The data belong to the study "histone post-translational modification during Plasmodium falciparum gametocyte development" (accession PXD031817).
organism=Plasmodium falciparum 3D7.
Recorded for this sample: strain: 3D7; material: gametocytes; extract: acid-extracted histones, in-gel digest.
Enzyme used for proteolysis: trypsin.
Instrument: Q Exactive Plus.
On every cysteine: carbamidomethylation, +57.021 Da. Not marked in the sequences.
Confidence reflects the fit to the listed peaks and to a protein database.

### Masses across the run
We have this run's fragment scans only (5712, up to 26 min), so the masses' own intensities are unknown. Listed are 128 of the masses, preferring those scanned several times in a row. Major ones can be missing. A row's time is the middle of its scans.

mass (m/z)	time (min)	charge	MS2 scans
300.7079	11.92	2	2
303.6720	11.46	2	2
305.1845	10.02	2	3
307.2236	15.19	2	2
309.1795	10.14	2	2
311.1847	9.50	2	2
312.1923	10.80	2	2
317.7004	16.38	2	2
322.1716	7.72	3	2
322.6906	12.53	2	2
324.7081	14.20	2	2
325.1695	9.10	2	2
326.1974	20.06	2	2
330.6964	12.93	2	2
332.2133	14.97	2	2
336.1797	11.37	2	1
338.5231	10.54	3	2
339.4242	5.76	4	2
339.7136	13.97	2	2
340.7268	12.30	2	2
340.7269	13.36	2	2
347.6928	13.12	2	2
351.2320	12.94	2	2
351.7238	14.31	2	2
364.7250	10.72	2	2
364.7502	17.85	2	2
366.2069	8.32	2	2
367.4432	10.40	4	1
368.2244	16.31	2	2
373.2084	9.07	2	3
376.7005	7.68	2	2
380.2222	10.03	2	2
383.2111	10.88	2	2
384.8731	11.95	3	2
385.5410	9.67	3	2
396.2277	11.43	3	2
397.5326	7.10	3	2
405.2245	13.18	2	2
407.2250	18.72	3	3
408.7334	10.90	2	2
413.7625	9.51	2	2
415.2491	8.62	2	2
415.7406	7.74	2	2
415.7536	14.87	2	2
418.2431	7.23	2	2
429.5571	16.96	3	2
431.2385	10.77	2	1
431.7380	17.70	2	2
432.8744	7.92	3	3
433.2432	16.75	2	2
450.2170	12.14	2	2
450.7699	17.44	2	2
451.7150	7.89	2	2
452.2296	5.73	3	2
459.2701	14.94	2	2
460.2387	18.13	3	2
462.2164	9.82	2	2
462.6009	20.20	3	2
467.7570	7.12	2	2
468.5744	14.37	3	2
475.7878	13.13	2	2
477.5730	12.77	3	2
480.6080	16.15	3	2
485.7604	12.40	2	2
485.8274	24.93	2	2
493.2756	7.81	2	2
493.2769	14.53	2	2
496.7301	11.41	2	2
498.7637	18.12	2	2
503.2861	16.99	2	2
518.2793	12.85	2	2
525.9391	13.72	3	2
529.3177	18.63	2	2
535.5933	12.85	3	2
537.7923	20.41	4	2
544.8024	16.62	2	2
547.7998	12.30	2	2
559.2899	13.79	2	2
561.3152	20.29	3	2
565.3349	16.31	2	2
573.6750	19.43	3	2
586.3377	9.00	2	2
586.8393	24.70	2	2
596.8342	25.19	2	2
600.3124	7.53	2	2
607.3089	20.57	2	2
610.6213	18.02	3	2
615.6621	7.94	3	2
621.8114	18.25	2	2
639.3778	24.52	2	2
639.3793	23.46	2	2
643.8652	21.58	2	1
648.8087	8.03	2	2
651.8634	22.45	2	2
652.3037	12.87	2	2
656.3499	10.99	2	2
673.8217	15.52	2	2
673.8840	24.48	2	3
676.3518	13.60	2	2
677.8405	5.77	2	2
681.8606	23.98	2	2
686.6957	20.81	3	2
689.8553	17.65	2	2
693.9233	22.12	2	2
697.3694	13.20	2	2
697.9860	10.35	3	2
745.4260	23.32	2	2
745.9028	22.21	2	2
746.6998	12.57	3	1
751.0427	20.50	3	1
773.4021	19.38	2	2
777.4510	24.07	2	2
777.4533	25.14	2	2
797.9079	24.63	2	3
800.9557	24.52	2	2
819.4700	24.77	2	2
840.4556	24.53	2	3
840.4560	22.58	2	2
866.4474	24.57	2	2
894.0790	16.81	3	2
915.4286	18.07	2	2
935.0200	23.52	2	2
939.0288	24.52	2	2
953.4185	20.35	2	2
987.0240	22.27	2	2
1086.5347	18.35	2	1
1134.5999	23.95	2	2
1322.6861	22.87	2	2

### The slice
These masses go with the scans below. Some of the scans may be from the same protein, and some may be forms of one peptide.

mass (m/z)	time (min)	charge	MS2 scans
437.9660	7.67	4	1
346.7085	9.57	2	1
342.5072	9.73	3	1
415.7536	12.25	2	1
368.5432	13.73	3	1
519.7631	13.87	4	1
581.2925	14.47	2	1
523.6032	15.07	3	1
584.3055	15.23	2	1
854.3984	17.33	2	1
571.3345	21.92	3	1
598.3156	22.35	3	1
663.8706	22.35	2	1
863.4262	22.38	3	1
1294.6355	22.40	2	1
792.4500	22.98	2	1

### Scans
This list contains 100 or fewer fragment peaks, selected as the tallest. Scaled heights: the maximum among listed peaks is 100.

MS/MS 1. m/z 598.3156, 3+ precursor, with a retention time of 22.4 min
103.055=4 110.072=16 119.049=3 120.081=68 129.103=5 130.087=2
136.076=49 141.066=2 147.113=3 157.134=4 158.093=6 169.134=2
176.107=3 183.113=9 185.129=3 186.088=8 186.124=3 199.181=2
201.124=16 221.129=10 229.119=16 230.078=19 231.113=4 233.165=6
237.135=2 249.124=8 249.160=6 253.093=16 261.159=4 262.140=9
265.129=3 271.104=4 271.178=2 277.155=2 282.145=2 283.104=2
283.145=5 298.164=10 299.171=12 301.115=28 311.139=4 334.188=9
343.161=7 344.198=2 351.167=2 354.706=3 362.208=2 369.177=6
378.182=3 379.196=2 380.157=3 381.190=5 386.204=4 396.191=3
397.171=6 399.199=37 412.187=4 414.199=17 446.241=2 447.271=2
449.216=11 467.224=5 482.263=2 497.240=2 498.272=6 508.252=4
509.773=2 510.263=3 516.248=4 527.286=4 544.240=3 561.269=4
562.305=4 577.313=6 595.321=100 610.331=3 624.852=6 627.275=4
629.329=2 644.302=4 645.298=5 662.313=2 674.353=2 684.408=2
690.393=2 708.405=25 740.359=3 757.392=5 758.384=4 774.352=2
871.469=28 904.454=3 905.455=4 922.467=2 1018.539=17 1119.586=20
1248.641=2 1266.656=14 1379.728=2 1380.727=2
Candidate peptides:
1) IDNALFTFYLPVHDK: near certain, 99%
Protein: Plasmepsin IV (PMIV, Q8IM16)
Annotated peaks: 110.07 -> H immonium | 120.08 -> F immonium | 129.10 -> y1-18 | 130.09 -> y1-17 | 136.08 -> Y immonium | 147.11 -> y1 | 157.13 -> internal-AL-28 | 158.09 -> internal-NA-28 | 185.13 -> internal-AL | 186.09 -> internal-NA | 201.12 -> a2 | 221.13 -> internal-FT-28 | 229.12 -> b2 | 230.08 -> internal-DN | 231.11 -> internal-FT-18 | 233.17 -> internal-LF-28 | 237.14 -> internal-VH | 249.12 -> internal-FT | 249.16 -> internal-YL-28 | 253.09 -> internal-HD | 261.16 -> internal-LF | 262.14 -> y2 | 277.16 -> internal-YL | 283.15 -> internal-FY-28 | 298.16 -> y5^2+ | 299.17 -> internal-NAL | 301.12 -> internal-DNA | 311.14 -> internal-FY | 334.19 -> internal-PVH | 343.16 -> b3 | 344.20 -> internal-LFT-18 | 354.71 -> y6^2+ | 362.21 -> internal-LFT | 381.19 -> y3-18 | 386.20 -> a4 | 396.19 -> b4-18 | 397.17 -> b4-17 | 399.20 -> y3 | 412.19 -> internal-TFY | 414.20 -> b4 | 446.24 -> internal-NALF | 447.27 -> internal-LPVH | 449.22 -> internal-PVHD | 498.27 -> y4 | 509.77 -> y8^2+ | 527.29 -> b5 | 577.31 -> y5-18 | 595.32 -> y5 | 674.35 -> b6 | 690.39 -> y6-18 | 708.41 -> y6 | 757.39 -> b7-18 | 871.47 -> y7 | 904.45 -> b8-18 | 922.47 -> b8 | 1018.54 -> y8 | 1119.59 -> y9 | 1248.64 -> y10-18 | 1266.66 -> y10 | 1379.73 -> y11 | 1380.73 -> y11 isotope

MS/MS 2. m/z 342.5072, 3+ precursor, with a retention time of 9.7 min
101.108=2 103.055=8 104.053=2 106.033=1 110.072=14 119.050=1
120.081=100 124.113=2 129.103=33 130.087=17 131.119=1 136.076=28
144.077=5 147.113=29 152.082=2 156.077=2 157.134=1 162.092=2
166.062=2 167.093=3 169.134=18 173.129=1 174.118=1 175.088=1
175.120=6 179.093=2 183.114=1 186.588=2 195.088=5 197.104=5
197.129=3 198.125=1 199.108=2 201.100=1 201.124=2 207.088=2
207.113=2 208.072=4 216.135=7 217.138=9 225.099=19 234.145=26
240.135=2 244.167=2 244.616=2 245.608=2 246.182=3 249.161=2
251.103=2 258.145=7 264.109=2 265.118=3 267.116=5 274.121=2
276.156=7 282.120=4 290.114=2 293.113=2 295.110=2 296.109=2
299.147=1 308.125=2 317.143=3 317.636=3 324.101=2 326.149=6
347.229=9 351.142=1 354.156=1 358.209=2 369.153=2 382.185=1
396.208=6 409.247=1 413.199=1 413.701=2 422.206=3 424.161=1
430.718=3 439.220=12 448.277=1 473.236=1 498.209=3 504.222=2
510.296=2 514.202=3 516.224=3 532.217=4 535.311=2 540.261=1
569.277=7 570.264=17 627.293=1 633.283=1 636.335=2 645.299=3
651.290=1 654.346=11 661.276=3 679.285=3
Candidate peptides:
1) FSHGSYLSK: near certain, 99%
Protein: Uncharacterized protein (PF3D7_0825900, Q8IB92)
Annotated peaks: 101.11 -> K immonium | 110.07 -> H immonium | 120.08 -> F immonium | 129.10 -> y1-18 | 130.09 -> y1-17 | 136.08 -> Y immonium | 147.11 -> y1 | 167.09 -> internal-HG-28 | 173.13 -> internal-LS-28 | 174.12 -> y3^2+ | 183.11 -> internal-LS-18 | 186.59 -> b3^2+ | 195.09 -> internal-HG | 197.10 -> internal-SH-28 | 201.12 -> internal-LS | 207.09 -> internal-SH-18 | 207.11 -> a2 | 216.14 -> y2-18 | 225.10 -> internal-SH | 234.15 -> y2 | 251.10 -> internal-SY | 264.11 -> internal-SHG-18 | 282.12 -> internal-SHG | 290.11 -> internal-GSY-18 | 308.13 -> internal-GSY | 347.23 -> y3 | 354.16 -> b3-18 | 369.15 -> internal-SHGS | 396.21 -> y7^2+ | 430.72 -> y8-18^2+ | 498.21 -> b5-18 | 510.30 -> y4 | 516.22 -> b5 | 636.34 -> y6-18 | 651.29 -> a6 | 654.35 -> y6 | 661.28 -> b6-18 | 679.29 -> b6

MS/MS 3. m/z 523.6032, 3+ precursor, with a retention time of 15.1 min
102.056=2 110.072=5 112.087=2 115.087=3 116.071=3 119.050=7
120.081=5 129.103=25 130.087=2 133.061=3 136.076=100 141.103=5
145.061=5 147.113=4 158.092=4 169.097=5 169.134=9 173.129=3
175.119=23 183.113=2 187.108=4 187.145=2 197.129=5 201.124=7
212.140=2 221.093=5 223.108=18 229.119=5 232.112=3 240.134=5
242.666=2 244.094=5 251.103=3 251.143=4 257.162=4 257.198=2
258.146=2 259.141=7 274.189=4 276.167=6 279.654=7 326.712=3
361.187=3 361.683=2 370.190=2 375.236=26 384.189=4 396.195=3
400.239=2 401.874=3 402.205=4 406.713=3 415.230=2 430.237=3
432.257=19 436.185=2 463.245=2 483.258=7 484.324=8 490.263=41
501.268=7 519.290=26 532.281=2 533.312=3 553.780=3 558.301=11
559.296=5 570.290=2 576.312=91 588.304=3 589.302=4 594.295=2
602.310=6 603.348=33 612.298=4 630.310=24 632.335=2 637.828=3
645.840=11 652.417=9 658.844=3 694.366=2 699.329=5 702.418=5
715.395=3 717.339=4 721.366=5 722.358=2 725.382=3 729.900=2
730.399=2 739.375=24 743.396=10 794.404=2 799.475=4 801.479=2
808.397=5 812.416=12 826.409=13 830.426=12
Candidate peptides:
1) DGTKVEISYGSGTVR: near certain, 99%
Protein: Plasmepsin IV (PMIV, Q8IM16)
Annotated peaks: 102.06 -> E immonium | 112.09 -> R-17 immonium | 136.08 -> Y immonium | 145.06 -> a2 | 158.09 -> y1-17 | 173.13 -> internal-IS-28 | 175.12 -> y1 | 183.11 -> internal-IS-18 | 201.12 -> internal-IS | 221.09 -> internal-YG | 223.11 -> internal-SY-28 | 229.12 -> internal-VE | 240.13 -> internal-GTV-18 | 251.10 -> internal-SY | 251.14 -> y5-18^2+ | 257.16 -> y2-17 | 258.15 -> internal-GTV | 274.19 -> y2 | 279.65 -> y6-18^2+ | 361.19 -> y7-18^2+ | 370.19 -> y7^2+ | 375.24 -> y3 | 384.19 -> b4-18 | 406.71 -> b8-18^2+ | 415.23 -> y4-17 | 432.26 -> y4 | 483.26 -> b5-18 | 501.27 -> b5 | 519.29 -> y5 | 558.30 -> y6-18 | 576.31 -> y6 | 612.30 -> b6-18 | 630.31 -> b6 | 721.37 -> y7-18 | 725.38 -> b7-18 | 739.38 -> y7 | 743.40 -> b7 | 808.40 -> y8-18 | 812.42 -> b8-18 | 826.41 -> y8 | 830.43 -> b8

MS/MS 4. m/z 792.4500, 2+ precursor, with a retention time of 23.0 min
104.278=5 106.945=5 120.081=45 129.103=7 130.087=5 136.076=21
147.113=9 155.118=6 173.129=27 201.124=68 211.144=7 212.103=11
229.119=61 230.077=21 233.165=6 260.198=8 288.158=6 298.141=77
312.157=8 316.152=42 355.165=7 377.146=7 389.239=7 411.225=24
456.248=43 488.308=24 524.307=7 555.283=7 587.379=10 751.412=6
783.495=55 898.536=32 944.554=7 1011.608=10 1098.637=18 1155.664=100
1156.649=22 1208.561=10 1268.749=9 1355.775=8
Candidate peptides:
1) DLSIGSIDPVVVELK: near certain, 99%
Protein: Plasmepsin IV (PMIV, Q8IM16)
Annotated peaks: 129.10 -> y1-18 | 130.09 -> y1-17 | 147.11 -> y1 | 201.12 -> a2 | 229.12 -> b2 | 260.20 -> y2 | 288.16 -> a3 | 298.14 -> b3-18 | 312.16 -> internal-DPV | 316.15 -> b3 | 389.24 -> y3 | 411.23 -> b4-18 | 488.31 -> y4 | 524.31 -> internal-PVVVE | 555.28 -> b6-18 | 587.38 -> y5 | 783.50 -> y7 | 898.54 -> y8 | 1011.61 -> y9 | 1098.64 -> y10 | 1155.66 -> y11 | 1268.75 -> y12 | 1355.78 -> y13

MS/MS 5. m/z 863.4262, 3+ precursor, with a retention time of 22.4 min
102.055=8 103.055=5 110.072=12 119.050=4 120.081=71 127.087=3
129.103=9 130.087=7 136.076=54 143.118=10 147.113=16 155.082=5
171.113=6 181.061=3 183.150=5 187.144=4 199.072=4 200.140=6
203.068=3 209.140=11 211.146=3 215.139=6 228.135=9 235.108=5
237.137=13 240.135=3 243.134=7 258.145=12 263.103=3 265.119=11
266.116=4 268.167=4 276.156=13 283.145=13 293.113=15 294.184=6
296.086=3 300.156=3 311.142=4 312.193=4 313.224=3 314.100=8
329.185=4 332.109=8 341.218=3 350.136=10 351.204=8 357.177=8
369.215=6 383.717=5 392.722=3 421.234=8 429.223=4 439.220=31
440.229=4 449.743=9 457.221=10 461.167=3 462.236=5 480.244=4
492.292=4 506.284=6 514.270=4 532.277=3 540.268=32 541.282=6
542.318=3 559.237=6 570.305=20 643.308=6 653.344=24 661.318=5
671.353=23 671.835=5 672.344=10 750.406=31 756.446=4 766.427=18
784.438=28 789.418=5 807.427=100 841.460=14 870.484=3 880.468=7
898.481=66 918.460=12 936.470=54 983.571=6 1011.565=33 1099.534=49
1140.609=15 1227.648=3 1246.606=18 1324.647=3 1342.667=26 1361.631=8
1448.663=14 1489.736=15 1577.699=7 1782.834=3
Candidate peptides:
1) HVGYLTIGGIESDFYEGPLTYEK: near certain, 99%
Protein: Plasmepsin IV (PMIV, Q8IM16)
Annotated peaks: 102.06 -> E immonium | 110.07 -> H immonium | 120.08 -> F immonium | 127.09 -> internal-GP-28 | 129.10 -> y1-18 | 130.09 -> y1-17 | 136.08 -> Y immonium | 143.12 -> internal-IG-28 | 147.11 -> y1 | 155.08 -> internal-GP | 171.11 -> internal-IG | 183.15 -> internal-PL-28 | 187.14 -> internal-LT-28 | 203.07 -> internal-SD | 209.14 -> a2 | 211.15 -> internal-PL | 215.14 -> internal-LT | 228.14 -> internal-IGG | 235.11 -> internal-DF-28 | 237.14 -> b2 | 243.13 -> internal-IE | 258.15 -> y2-18 | 263.10 -> internal-DF | 265.12 -> internal-TY | 268.17 -> internal-GPL | 276.16 -> y2 | 283.15 -> internal-FY-28 | 293.11 -> internal-YE | 294.18 -> internal-PLT-18 | 300.16 -> internal-GIE | 311.14 -> internal-FY | 312.19 -> internal-PLT | 314.10 -> internal-ESD-18 | 329.19 -> internal-TIGG | 332.11 -> internal-ESD | 341.22 -> internal-IGGI | 350.14 -> internal-SDF | 357.18 -> internal-GGIE | 369.22 -> internal-GPLT | 383.72 -> b7-18^2+ | 392.72 -> b7^2+ | 421.23 -> b8^2+ | 429.22 -> a4 | 439.22 -> y3 | 449.74 -> b9^2+ | 457.22 -> b4 | 506.28 -> b10^2+ | 540.27 -> y4 | 570.31 -> b5 | 671.35 -> b6 | 671.84 -> b13^2+ | 750.41 -> y6 | 756.45 -> a7 | 766.43 -> b7-18 | 784.44 -> b7 | 789.42 -> y7-18 | 807.43 -> y7 | 841.46 -> b8 | 870.48 -> a9 | 880.47 -> b9-18 | 898.48 -> b9 | 918.46 -> y8-18 | 936.47 -> y8 | 983.57 -> a10 | 1011.57 -> b10 | 1099.53 -> y9 | 1140.61 -> b11 | 1227.65 -> b12 | 1246.61 -> y10 | 1324.65 -> b13-18 | 1342.67 -> b13 | 1361.63 -> y11 | 1448.66 -> y12 | 1489.74 -> b14 | 1577.70 -> y13

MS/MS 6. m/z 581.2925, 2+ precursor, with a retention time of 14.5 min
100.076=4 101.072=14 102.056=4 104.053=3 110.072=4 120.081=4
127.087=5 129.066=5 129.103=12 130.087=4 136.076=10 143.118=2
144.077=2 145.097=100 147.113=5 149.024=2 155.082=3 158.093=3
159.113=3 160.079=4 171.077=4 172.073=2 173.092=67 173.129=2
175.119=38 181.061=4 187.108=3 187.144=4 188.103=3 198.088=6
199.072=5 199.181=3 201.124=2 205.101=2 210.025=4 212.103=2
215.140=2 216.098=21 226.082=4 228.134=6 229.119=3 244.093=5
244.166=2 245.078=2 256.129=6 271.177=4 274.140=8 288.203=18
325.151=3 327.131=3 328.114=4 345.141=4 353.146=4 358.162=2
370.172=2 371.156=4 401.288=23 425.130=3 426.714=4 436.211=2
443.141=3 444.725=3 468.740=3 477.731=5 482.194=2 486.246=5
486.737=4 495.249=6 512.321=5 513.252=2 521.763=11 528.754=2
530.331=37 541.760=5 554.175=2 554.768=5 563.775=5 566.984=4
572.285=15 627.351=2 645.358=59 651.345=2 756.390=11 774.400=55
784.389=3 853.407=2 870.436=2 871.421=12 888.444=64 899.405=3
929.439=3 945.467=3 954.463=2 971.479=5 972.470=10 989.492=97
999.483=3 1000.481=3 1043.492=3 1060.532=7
Candidate peptides:
1) TATNEDELLR: near certain, 99%
Protein: Uncharacterized protein (PF3D7_0825900, Q8IB92)
Annotated peaks: 102.06 -> E immonium | 145.10 -> a2 | 155.08 -> b2-18 | 158.09 -> y1-17 | 173.09 -> b2 | 175.12 -> y1 | 188.10 -> internal-TN-28 | 198.09 -> internal-TN-18 | 216.10 -> internal-TN | 226.08 -> internal-NE-18 | 244.09 -> internal-NE | 245.08 -> internal-ED | 256.13 -> b3-18 | 271.18 -> y2-17 | 274.14 -> b3 | 288.20 -> y2 | 327.13 -> internal-TNE-18 | 345.14 -> internal-TNE | 358.16 -> internal-DEL | 370.17 -> b4-18 | 371.16 -> b4-17 | 401.29 -> y3 | 436.21 -> y7-17^2+ | 444.73 -> y7^2+ | 486.25 -> y8-18^2+ | 486.74 -> y8-17^2+ | 495.25 -> y8^2+ | 512.32 -> y4-18 | 521.76 -> y9-18^2+ | 530.33 -> y4 | 572.29 -> parent-18^2+ | 627.35 -> y5-18 | 645.36 -> y5 | 756.39 -> y6-18 | 774.40 -> y6 | 870.44 -> y7-18 | 871.42 -> y7-17 | 888.44 -> y7 | 971.48 -> y8-18 | 972.47 -> y8-17 | 989.49 -> y8 | 1060.53 -> y9

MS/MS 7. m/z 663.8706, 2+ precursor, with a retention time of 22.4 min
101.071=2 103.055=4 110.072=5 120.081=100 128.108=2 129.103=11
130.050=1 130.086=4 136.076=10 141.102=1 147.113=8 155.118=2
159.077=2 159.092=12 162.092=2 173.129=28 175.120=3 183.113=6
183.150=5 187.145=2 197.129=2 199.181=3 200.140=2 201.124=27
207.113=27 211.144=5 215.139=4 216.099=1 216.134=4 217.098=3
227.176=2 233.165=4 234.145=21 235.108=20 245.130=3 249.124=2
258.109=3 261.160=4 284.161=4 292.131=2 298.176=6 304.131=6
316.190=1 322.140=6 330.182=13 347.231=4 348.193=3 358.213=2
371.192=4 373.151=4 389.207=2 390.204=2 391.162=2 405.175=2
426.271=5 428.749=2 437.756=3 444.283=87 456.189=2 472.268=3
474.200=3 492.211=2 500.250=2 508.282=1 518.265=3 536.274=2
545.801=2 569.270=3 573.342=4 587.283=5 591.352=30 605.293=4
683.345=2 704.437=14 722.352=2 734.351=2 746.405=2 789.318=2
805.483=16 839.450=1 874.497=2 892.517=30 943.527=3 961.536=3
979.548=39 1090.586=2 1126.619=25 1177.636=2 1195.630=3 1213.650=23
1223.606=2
Candidate peptides:
1) ISFSSTLFPLSK: near certain, 99%
Protein: Uncharacterized protein (PF3D7_0825900, Q8IB92)
Annotated peaks: 120.08 -> F immonium | 129.10 -> y1-18 | 130.09 -> y1-17 | 147.11 -> y1 | 173.13 -> a2 | 183.11 -> b2-18 | 183.15 -> internal-PL-28 | 187.15 -> internal-TL-28 | 197.13 -> internal-TL-18 | 201.12 -> b2 | 207.11 -> internal-SF-28 | 211.14 -> internal-PL | 215.14 -> internal-TL | 216.13 -> y2-18 | 217.10 -> internal-SF-18 | 233.17 -> internal-LF-28 | 234.15 -> y2 | 235.11 -> internal-SF | 245.13 -> internal-FP | 261.16 -> internal-LF | 298.18 -> internal-PLS | 304.13 -> internal-SFS-18 | 322.14 -> internal-SFS | 330.18 -> b3-18 | 347.23 -> y3 | 348.19 -> b3 | 358.21 -> internal-LFP | 426.27 -> y4-18 | 437.76 -> y8-18^2+ | 444.28 -> y4 | 573.34 -> y5-18 | 591.35 -> y5 | 605.29 -> b6-18 | 704.44 -> y6 | 805.48 -> y7 | 892.52 -> y8 | 961.54 -> y9-18 | 979.55 -> y9 | 1126.62 -> y10 | 1195.63 -> y11-18 | 1213.65 -> y11

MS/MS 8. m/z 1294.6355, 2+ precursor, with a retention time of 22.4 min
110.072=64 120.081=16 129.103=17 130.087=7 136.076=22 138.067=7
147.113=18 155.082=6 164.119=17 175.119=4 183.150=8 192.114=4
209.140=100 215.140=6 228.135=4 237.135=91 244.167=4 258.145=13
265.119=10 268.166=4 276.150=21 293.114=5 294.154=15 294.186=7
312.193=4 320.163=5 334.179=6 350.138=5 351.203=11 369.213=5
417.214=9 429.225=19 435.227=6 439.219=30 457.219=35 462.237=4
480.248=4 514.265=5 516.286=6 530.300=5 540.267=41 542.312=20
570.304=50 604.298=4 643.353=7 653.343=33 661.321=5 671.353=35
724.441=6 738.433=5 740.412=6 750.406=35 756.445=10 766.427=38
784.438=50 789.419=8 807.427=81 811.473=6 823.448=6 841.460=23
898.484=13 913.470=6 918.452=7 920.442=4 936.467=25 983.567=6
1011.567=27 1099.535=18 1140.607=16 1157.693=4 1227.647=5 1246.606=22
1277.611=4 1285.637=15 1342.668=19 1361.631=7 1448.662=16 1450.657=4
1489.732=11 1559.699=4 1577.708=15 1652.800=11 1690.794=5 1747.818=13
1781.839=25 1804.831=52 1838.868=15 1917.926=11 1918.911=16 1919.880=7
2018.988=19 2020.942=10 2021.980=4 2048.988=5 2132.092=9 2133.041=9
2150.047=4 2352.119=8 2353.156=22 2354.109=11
Same neutral mass as scan 5, in a different charge state and at about the same time. Recurring here: that scan's y6, y7, y8, y9, y10, y11, y12 and y13.
Candidate peptides:
1) HVGYLTIGGIESDFYEGPLTYEK: near certain, 99%
Protein: Plasmepsin IV (PMIV, Q8IM16)
Annotated peaks: 110.07 -> H immonium | 120.08 -> F immonium | 129.10 -> y1-18 | 130.09 -> y1-17 | 136.08 -> Y immonium | 147.11 -> y1 | 155.08 -> internal-GP | 209.14 -> a2 | 215.14 -> internal-LT | 228.14 -> internal-IGG | 237.14 -> b2 | 258.15 -> y2-18 | 265.12 -> internal-TY | 268.17 -> internal-GPL | 276.15 -> b3-18 | 293.11 -> internal-YE | 294.15 -> b3 | 312.19 -> internal-PLT | 320.16 -> internal-VGY | 334.18 -> internal-GYL | 350.14 -> internal-SDF | 369.21 -> internal-GPLT | 429.23 -> a4 | 435.23 -> internal-GYLT | 439.22 -> y3 | 457.22 -> b4 | 540.27 -> y4 | 542.31 -> a5 | 570.30 -> b5 | 604.30 -> internal-PLTYE | 671.35 -> b6 | 750.41 -> y6 | 756.45 -> a7 | 766.43 -> b7-18 | 784.44 -> b7 | 789.42 -> y7-18 | 807.43 -> y7 | 823.45 -> b8-18 | 841.46 -> b8 | 898.48 -> b9 | 918.45 -> y8-18 | 936.47 -> y8 | 983.57 -> a10 | 1011.57 -> b10 | 1099.54 -> y9 | 1140.61 -> b11 | 1227.65 -> b12 | 1246.61 -> y10 | 1285.64 -> parent-18^2+ | 1342.67 -> b13 | 1361.63 -> y11 | 1448.66 -> y12 | 1489.73 -> b14 | 1559.70 -> y13-18 | 1577.71 -> y13 | 1652.80 -> b15 | 1690.79 -> y14 | 1747.82 -> y15 | 1781.84 -> b16 | 1804.83 -> y16 | 1838.87 -> b17 | 1917.93 -> y17 | 2048.99 -> b19 | 2150.05 -> b20 | 2352.12 -> y21

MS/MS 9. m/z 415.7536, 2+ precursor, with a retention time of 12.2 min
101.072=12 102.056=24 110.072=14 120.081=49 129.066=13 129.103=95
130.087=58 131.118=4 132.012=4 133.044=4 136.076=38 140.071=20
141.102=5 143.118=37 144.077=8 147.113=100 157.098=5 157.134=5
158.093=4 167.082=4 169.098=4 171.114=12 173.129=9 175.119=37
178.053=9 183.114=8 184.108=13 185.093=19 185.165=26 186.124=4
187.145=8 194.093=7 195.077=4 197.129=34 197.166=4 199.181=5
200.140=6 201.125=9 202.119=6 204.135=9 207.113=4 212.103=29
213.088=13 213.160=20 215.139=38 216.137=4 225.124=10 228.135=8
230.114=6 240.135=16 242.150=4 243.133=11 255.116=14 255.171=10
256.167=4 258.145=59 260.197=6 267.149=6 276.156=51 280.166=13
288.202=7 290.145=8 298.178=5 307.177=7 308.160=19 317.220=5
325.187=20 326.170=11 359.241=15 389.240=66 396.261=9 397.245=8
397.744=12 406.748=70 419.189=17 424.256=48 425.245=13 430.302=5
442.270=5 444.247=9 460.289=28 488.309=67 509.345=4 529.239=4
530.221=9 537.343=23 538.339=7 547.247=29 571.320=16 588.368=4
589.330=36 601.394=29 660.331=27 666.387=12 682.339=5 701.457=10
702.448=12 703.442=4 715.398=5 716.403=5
Candidate peptides:
1) QTIVIEK: near certain, 99%
Protein: Protein SCO1, putative (PF3D7_0708900, Q8IC00)
Annotated peaks: 101.07 -> a1 | 102.06 -> E immonium | 129.10 -> y1-18 | 130.09 -> y1-17 | 147.11 -> y1 | 185.17 -> internal-IV-28 | 187.15 -> internal-TI-28 | 197.13 -> internal-TI-18 | 202.12 -> a2 | 212.10 -> b2-18 | 213.09 -> b2-17 | 213.16 -> internal-IV | 215.14 -> internal-TI | 225.12 -> internal-IE-18 | 230.11 -> b2 | 243.13 -> internal-IE | 258.15 -> y2-18 | 276.16 -> y2 | 325.19 -> b3-18 | 326.17 -> b3-17 | 389.24 -> y3 | 406.75 -> parent-18^2+ | 424.26 -> b4-18 | 425.25 -> b4-17 | 442.27 -> b4 | 488.31 -> y4 | 537.34 -> b5-18 | 601.39 -> y5 | 666.39 -> b6-18 | 702.45 -> y6

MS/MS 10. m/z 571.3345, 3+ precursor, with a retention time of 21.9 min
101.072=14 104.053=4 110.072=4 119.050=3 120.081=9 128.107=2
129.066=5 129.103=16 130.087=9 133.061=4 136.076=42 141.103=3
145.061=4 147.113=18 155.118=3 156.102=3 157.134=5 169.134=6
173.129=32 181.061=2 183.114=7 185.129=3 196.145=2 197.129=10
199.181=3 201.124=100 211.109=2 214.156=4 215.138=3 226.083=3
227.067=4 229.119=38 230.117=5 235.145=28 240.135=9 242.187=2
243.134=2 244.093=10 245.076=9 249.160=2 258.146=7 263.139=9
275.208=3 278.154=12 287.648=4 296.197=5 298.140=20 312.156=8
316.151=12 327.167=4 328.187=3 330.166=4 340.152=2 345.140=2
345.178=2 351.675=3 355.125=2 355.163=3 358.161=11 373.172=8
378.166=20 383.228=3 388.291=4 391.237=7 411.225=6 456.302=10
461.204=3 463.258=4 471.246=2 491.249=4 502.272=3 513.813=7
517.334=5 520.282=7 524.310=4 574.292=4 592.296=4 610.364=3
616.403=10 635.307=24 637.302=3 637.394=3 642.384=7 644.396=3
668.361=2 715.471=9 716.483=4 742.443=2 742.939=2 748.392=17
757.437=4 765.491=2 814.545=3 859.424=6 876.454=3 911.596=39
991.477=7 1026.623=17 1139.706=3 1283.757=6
Against scan 4, the neutral mass is about 128.10 Da heavier. The peaks in common include that scan's b2, b3 and y1. Shifted by that mass: scan 4's y2 to 388.29 (y3 here), y3 to 517.33 (y4 here), y4 to 616.40 (y5 here), y5 to 715.47 (y6 here), y7 to 911.60 (y8 here).
Candidate peptides:
1) DLSIGSIDPVVVELKK: near certain, 99%
Protein: Plasmepsin IV (PMIV, Q8IM16)
Annotated peaks: 129.10 -> y1-18 | 130.09 -> y1-17 | 147.11 -> y1 | 201.12 -> a2 | 211.11 -> b2-18 | 229.12 -> b2 | 240.14 -> internal-SIG-18 | 258.15 -> internal-SIG | 275.21 -> y2 | 296.20 -> internal-PVV | 298.14 -> b3-18 | 312.16 -> internal-DPV | 316.15 -> b3 | 328.19 -> internal-VVE | 345.18 -> internal-SIGS | 373.17 -> internal-GSID | 388.29 -> y3 | 411.23 -> b4-18 | 456.30 -> y8^2+ | 513.81 -> y9^2+ | 517.33 -> y4 | 524.31 -> internal-PVVVE | 616.40 -> y5 | 637.39 -> internal-PVVVEL | 642.38 -> y12^2+ | 668.36 -> b7-18 | 715.47 -> y6 | 742.44 -> y14^2+ | 742.94 -> y14^2+ isotope | 814.55 -> y7 | 911.60 -> y8 | 1026.62 -> y9 | 1139.71 -> y10 | 1283.76 -> y12

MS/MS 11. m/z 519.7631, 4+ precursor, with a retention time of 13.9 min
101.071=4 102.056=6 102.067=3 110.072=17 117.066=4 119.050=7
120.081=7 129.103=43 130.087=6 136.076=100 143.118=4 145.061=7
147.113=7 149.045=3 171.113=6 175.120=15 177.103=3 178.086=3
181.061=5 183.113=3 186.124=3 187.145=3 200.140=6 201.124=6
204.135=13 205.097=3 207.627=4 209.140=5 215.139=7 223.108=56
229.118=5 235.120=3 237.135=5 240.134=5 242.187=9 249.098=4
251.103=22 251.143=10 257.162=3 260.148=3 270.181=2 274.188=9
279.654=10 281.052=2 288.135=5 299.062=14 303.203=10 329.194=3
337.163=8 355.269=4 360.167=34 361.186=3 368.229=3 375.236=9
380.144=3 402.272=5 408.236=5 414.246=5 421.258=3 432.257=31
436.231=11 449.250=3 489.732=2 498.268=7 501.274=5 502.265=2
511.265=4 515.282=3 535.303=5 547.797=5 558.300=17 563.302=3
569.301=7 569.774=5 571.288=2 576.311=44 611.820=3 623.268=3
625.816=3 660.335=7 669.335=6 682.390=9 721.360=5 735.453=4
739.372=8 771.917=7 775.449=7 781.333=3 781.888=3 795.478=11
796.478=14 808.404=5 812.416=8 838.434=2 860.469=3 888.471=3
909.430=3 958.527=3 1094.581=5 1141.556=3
Relative to scan 3, this peptide measures about 507.24 Da heavier. Recurring here: that scan's y1, y2, y3, y4, y6 and y7.
Candidate peptides:
1) SYEKDGTKVEISYGSGTVR: near certain, 99%
Protein: Plasmepsin IV (PMIV, Q8IM16)
Annotated peaks: 102.06 -> E immonium | 117.07 -> internal-GS-28 | 136.08 -> Y immonium | 145.06 -> internal-GS | 175.12 -> y1 | 183.11 -> internal-IS-18 | 201.12 -> internal-IS | 207.63 -> y4-18^2+ | 223.11 -> a2 | 229.12 -> internal-VE | 251.10 -> b2 | 251.14 -> y5-18^2+ | 257.16 -> y2-17 | 260.15 -> y5^2+ | 274.19 -> y2 | 279.65 -> y6-18^2+ | 361.19 -> y7-18^2+ | 375.24 -> y3 | 380.14 -> b3 | 414.25 -> y4-18 | 432.26 -> y4 | 501.27 -> y5-18 | 502.27 -> y5-17 | 558.30 -> y6-18 | 576.31 -> y6 | 623.27 -> b5 | 625.82 -> b11^2+ | 660.34 -> b12-18^2+ | 669.34 -> b12^2+ | 721.36 -> y7-18 | 739.37 -> y7 | 781.33 -> b7 | 808.40 -> y8-18 | 909.43 -> b8

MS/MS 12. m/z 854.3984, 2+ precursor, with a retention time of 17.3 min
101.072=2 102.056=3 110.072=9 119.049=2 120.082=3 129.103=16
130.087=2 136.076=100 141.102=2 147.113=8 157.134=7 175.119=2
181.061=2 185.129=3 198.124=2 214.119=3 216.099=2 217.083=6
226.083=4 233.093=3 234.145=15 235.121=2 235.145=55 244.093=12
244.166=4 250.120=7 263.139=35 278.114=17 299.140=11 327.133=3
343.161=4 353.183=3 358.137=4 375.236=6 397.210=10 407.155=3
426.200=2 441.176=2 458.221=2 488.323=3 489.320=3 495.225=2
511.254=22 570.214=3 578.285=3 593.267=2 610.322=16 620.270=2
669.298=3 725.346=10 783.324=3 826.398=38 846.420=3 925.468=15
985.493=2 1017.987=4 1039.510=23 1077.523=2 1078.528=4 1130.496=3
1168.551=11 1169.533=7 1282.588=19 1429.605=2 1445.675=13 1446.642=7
Candidate peptides:
1) VYYNENVTDVNYSK: near certain, 99%
Protein: Protein SCO1, putative (PF3D7_0708900, Q8IC00)
Annotated peaks: 102.06 -> E immonium | 129.10 -> y1-18 | 130.09 -> y1-17 | 136.08 -> Y immonium | 147.11 -> y1 | 214.12 -> internal-NV | 216.10 -> internal-NE-28 | 217.08 -> internal-TD | 226.08 -> internal-NE-18 | 234.15 -> y2 | 235.15 -> a2 | 244.09 -> internal-NE | 250.12 -> internal-YN-28 | 263.14 -> b2 | 278.11 -> internal-YN | 299.14 -> internal-YY-28 | 327.13 -> internal-YY | 343.16 -> internal-ENV | 358.14 -> internal-NEN | 397.21 -> y3 | 407.16 -> internal-YNE | 426.20 -> b3 | 441.18 -> internal-YYN | 511.25 -> y4 | 610.32 -> y5 | 669.30 -> b5 | 725.35 -> y6 | 783.32 -> b6 | 826.40 -> y7 | 925.47 -> y8 | 1039.51 -> y9 | 1168.55 -> y10 | 1282.59 -> y11 | 1445.68 -> y12

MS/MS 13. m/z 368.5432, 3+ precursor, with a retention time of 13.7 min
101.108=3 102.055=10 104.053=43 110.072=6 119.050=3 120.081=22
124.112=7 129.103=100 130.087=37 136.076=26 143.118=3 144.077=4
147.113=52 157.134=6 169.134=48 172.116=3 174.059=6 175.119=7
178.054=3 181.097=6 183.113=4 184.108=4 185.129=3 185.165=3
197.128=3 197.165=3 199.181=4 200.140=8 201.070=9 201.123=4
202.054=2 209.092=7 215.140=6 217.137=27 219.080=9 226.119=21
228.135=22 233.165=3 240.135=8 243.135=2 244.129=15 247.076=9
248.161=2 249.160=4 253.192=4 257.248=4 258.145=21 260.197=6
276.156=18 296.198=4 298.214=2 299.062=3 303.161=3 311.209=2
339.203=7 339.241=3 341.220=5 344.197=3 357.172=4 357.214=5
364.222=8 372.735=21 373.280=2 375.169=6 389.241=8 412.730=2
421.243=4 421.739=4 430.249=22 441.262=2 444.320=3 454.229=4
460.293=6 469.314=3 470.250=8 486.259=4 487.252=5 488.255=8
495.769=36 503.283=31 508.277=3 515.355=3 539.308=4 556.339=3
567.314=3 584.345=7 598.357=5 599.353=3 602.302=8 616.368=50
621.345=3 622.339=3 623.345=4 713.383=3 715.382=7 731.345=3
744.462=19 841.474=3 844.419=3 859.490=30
Candidate peptides:
1) IMDKINIEK: near certain, 99%
Protein: Uncharacterized protein (PF3D7_0825900, Q8IB92)
Annotated peaks: 101.11 -> K immonium | 102.06 -> E immonium | 104.05 -> M immonium | 129.10 -> y1-18 | 130.09 -> y1-17 | 147.11 -> y1 | 200.14 -> internal-IN-28 | 215.14 -> internal-IE-28 | 217.14 -> a2 | 219.08 -> internal-MD-28 | 228.14 -> internal-IN | 243.14 -> internal-IE | 244.13 -> internal-DK | 247.08 -> internal-MD | 258.15 -> y2-18 | 276.16 -> y2 | 341.22 -> internal-INI | 357.21 -> internal-DKI | 364.22 -> y6-17^2+ | 372.74 -> y6^2+ | 375.17 -> internal-MDK | 389.24 -> y3 | 421.24 -> y7-18^2+ | 421.74 -> y7-17^2+ | 430.25 -> y7^2+ | 469.31 -> internal-KINI | 486.26 -> y4-17 | 487.25 -> y8-17^2+ | 488.26 -> b4 | 495.77 -> y8^2+ | 503.28 -> y4 | 598.36 -> y5-18 | 616.37 -> y5 | 715.38 -> b6 | 744.46 -> y6 | 841.47 -> y7-18 | 859.49 -> y7

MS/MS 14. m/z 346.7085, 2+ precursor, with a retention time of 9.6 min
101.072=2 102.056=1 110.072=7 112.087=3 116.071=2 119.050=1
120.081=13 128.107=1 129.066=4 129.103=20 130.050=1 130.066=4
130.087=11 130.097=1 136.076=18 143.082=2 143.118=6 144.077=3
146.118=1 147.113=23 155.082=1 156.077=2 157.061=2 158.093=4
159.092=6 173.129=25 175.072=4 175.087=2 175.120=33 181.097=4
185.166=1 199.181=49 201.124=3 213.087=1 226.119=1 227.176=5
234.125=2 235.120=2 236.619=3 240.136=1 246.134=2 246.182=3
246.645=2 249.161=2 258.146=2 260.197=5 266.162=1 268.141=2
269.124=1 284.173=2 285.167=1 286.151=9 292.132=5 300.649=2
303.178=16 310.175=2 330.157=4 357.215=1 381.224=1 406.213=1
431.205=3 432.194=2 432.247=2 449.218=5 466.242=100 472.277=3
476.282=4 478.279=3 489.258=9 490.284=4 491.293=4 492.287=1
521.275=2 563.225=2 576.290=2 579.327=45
Candidate peptides: no confident match

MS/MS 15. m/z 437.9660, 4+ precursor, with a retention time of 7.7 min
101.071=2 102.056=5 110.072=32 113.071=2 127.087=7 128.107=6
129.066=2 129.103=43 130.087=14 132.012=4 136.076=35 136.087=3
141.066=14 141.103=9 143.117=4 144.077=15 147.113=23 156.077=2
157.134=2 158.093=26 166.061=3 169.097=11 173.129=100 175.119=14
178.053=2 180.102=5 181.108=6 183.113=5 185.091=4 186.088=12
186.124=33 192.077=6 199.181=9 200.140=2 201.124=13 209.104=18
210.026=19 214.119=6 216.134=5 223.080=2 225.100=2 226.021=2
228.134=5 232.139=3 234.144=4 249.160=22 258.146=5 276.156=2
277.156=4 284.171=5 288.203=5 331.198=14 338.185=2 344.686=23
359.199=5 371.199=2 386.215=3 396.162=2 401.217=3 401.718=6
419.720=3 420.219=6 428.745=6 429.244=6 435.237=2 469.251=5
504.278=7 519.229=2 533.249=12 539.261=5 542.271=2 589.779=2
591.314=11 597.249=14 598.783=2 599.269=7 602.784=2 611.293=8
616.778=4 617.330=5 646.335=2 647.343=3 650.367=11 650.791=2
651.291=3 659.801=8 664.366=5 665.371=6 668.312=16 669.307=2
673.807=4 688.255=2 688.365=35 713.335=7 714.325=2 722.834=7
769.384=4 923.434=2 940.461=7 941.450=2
Candidate peptides:
1) SLNVNGSHNLNNNSHK: near certain, 99%
Protein: Uncharacterized protein (PF3D7_0825900, Q8IB92)
Annotated peaks: 110.07 -> H immonium | 129.10 -> y1-18 | 130.09 -> y1-17 | 147.11 -> y1 | 173.13 -> a2 | 183.11 -> b2-18 | 201.12 -> b2 | 284.17 -> y2 | 396.16 -> internal-NGSH | 539.26 -> y9^2+ | 602.78 -> y11-17^2+ | 611.29 -> y11^2+ | 659.80 -> y12-17^2+ | 668.31 -> y12^2+ | 713.34 -> y6 | 923.43 -> b9 | 940.46 -> y8

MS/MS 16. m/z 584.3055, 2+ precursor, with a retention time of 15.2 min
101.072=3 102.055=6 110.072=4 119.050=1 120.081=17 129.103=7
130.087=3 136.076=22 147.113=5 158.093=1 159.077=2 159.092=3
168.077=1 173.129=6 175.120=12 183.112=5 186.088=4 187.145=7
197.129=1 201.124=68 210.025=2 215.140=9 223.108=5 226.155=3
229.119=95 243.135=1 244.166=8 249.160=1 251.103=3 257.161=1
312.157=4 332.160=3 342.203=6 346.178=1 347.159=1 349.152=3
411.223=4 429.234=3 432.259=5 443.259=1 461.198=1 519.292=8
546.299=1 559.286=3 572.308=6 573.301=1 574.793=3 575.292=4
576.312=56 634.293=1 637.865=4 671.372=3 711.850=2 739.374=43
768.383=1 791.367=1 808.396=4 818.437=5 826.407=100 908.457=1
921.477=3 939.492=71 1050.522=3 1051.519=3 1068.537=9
Compared with scan 3, the neutral mass is about 401.19 Da lighter. Shared peaks include that scan's y1, y4, y5, y6, y7 and y8. Moved by the same mass: scan 3's b6 to 229.12 (b2 here), b7 to 342.20 (b3 here), b8 to 429.23 (b4 here).
Candidate peptides:
1) VEISYGSGTVR: near certain, 99%
Protein: Plasmepsin IV (PMIV, Q8IM16)
Annotated peaks: 102.06 -> E immonium | 136.08 -> Y immonium | 158.09 -> y1-17 | 159.08 -> internal-GT | 175.12 -> y1 | 201.12 -> a2 | 215.14 -> internal-EI-28 | 223.11 -> internal-SY-28 | 229.12 -> b2 | 243.14 -> internal-EI | 251.10 -> internal-SY | 257.16 -> y2-17 | 342.20 -> b3 | 411.22 -> b4-18 | 429.23 -> b4 | 432.26 -> y4 | 519.29 -> y5 | 559.29 -> y6-17 | 576.31 -> y6 | 739.37 -> y7 | 808.40 -> y8-18 | 826.41 -> y8 | 921.48 -> y9-18 | 939.49 -> y9 | 1050.52 -> y10-18 | 1051.52 -> y10-18 isotope | 1068.54 -> y10

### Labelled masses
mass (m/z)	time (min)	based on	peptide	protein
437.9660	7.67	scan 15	SLNVNGSHNLNNNSHK	Uncharacterized protein (Q8IB92)
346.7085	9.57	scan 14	unlabelled	-
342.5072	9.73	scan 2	FSHGSYLSK	Uncharacterized protein (Q8IB92)
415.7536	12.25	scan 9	QTIVIEK	Protein SCO1, putative (Q8IC00)
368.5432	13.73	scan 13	IMDKINIEK	Uncharacterized protein (Q8IB92)
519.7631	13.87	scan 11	SYEKDGTKVEISYGSGTVR	PMIV
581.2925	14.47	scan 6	TATNEDELLR	Uncharacterized protein (Q8IB92)
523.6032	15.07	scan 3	DGTKVEISYGSGTVR	PMIV
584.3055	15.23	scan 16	VEISYGSGTVR	PMIV
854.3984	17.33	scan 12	VYYNENVTDVNYSK	Protein SCO1, putative (Q8IC00)
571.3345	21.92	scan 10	DLSIGSIDPVVVELKK	PMIV
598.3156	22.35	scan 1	IDNALFTFYLPVHDK	PMIV
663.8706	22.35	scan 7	ISFSSTLFPLSK	Uncharacterized protein (Q8IB92)
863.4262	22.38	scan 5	HVGYLTIGGIESDFYEGPLTYEK	PMIV
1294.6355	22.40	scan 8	HVGYLTIGGIESDFYEGPLTYEK	PMIV
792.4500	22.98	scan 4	DLSIGSIDPVVVELK	PMIV

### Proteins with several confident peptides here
- Scans 1, 3, 4, 5, 8, 10, 11 and 16: 7 peptides of Plasmepsin IV (PMIV, Q8IM16). These scans cover residues 186-204, 251-266 and 270-307 of its 449 residues.
- Scans 2, 6, 7, 13 and 15: 5 peptides of Uncharacterized protein (PF3D7_0825900, Q8IB92). These scans cover residues 45-53, 126-134, 185-196, 362-377 and 600-609 of its 637 residues.
- Scans 9 and 12: 2 peptides of Protein SCO1, putative (PF3D7_0708900, Q8IC00). These scans cover residues 170-176 and 232-245 of its 317 residues.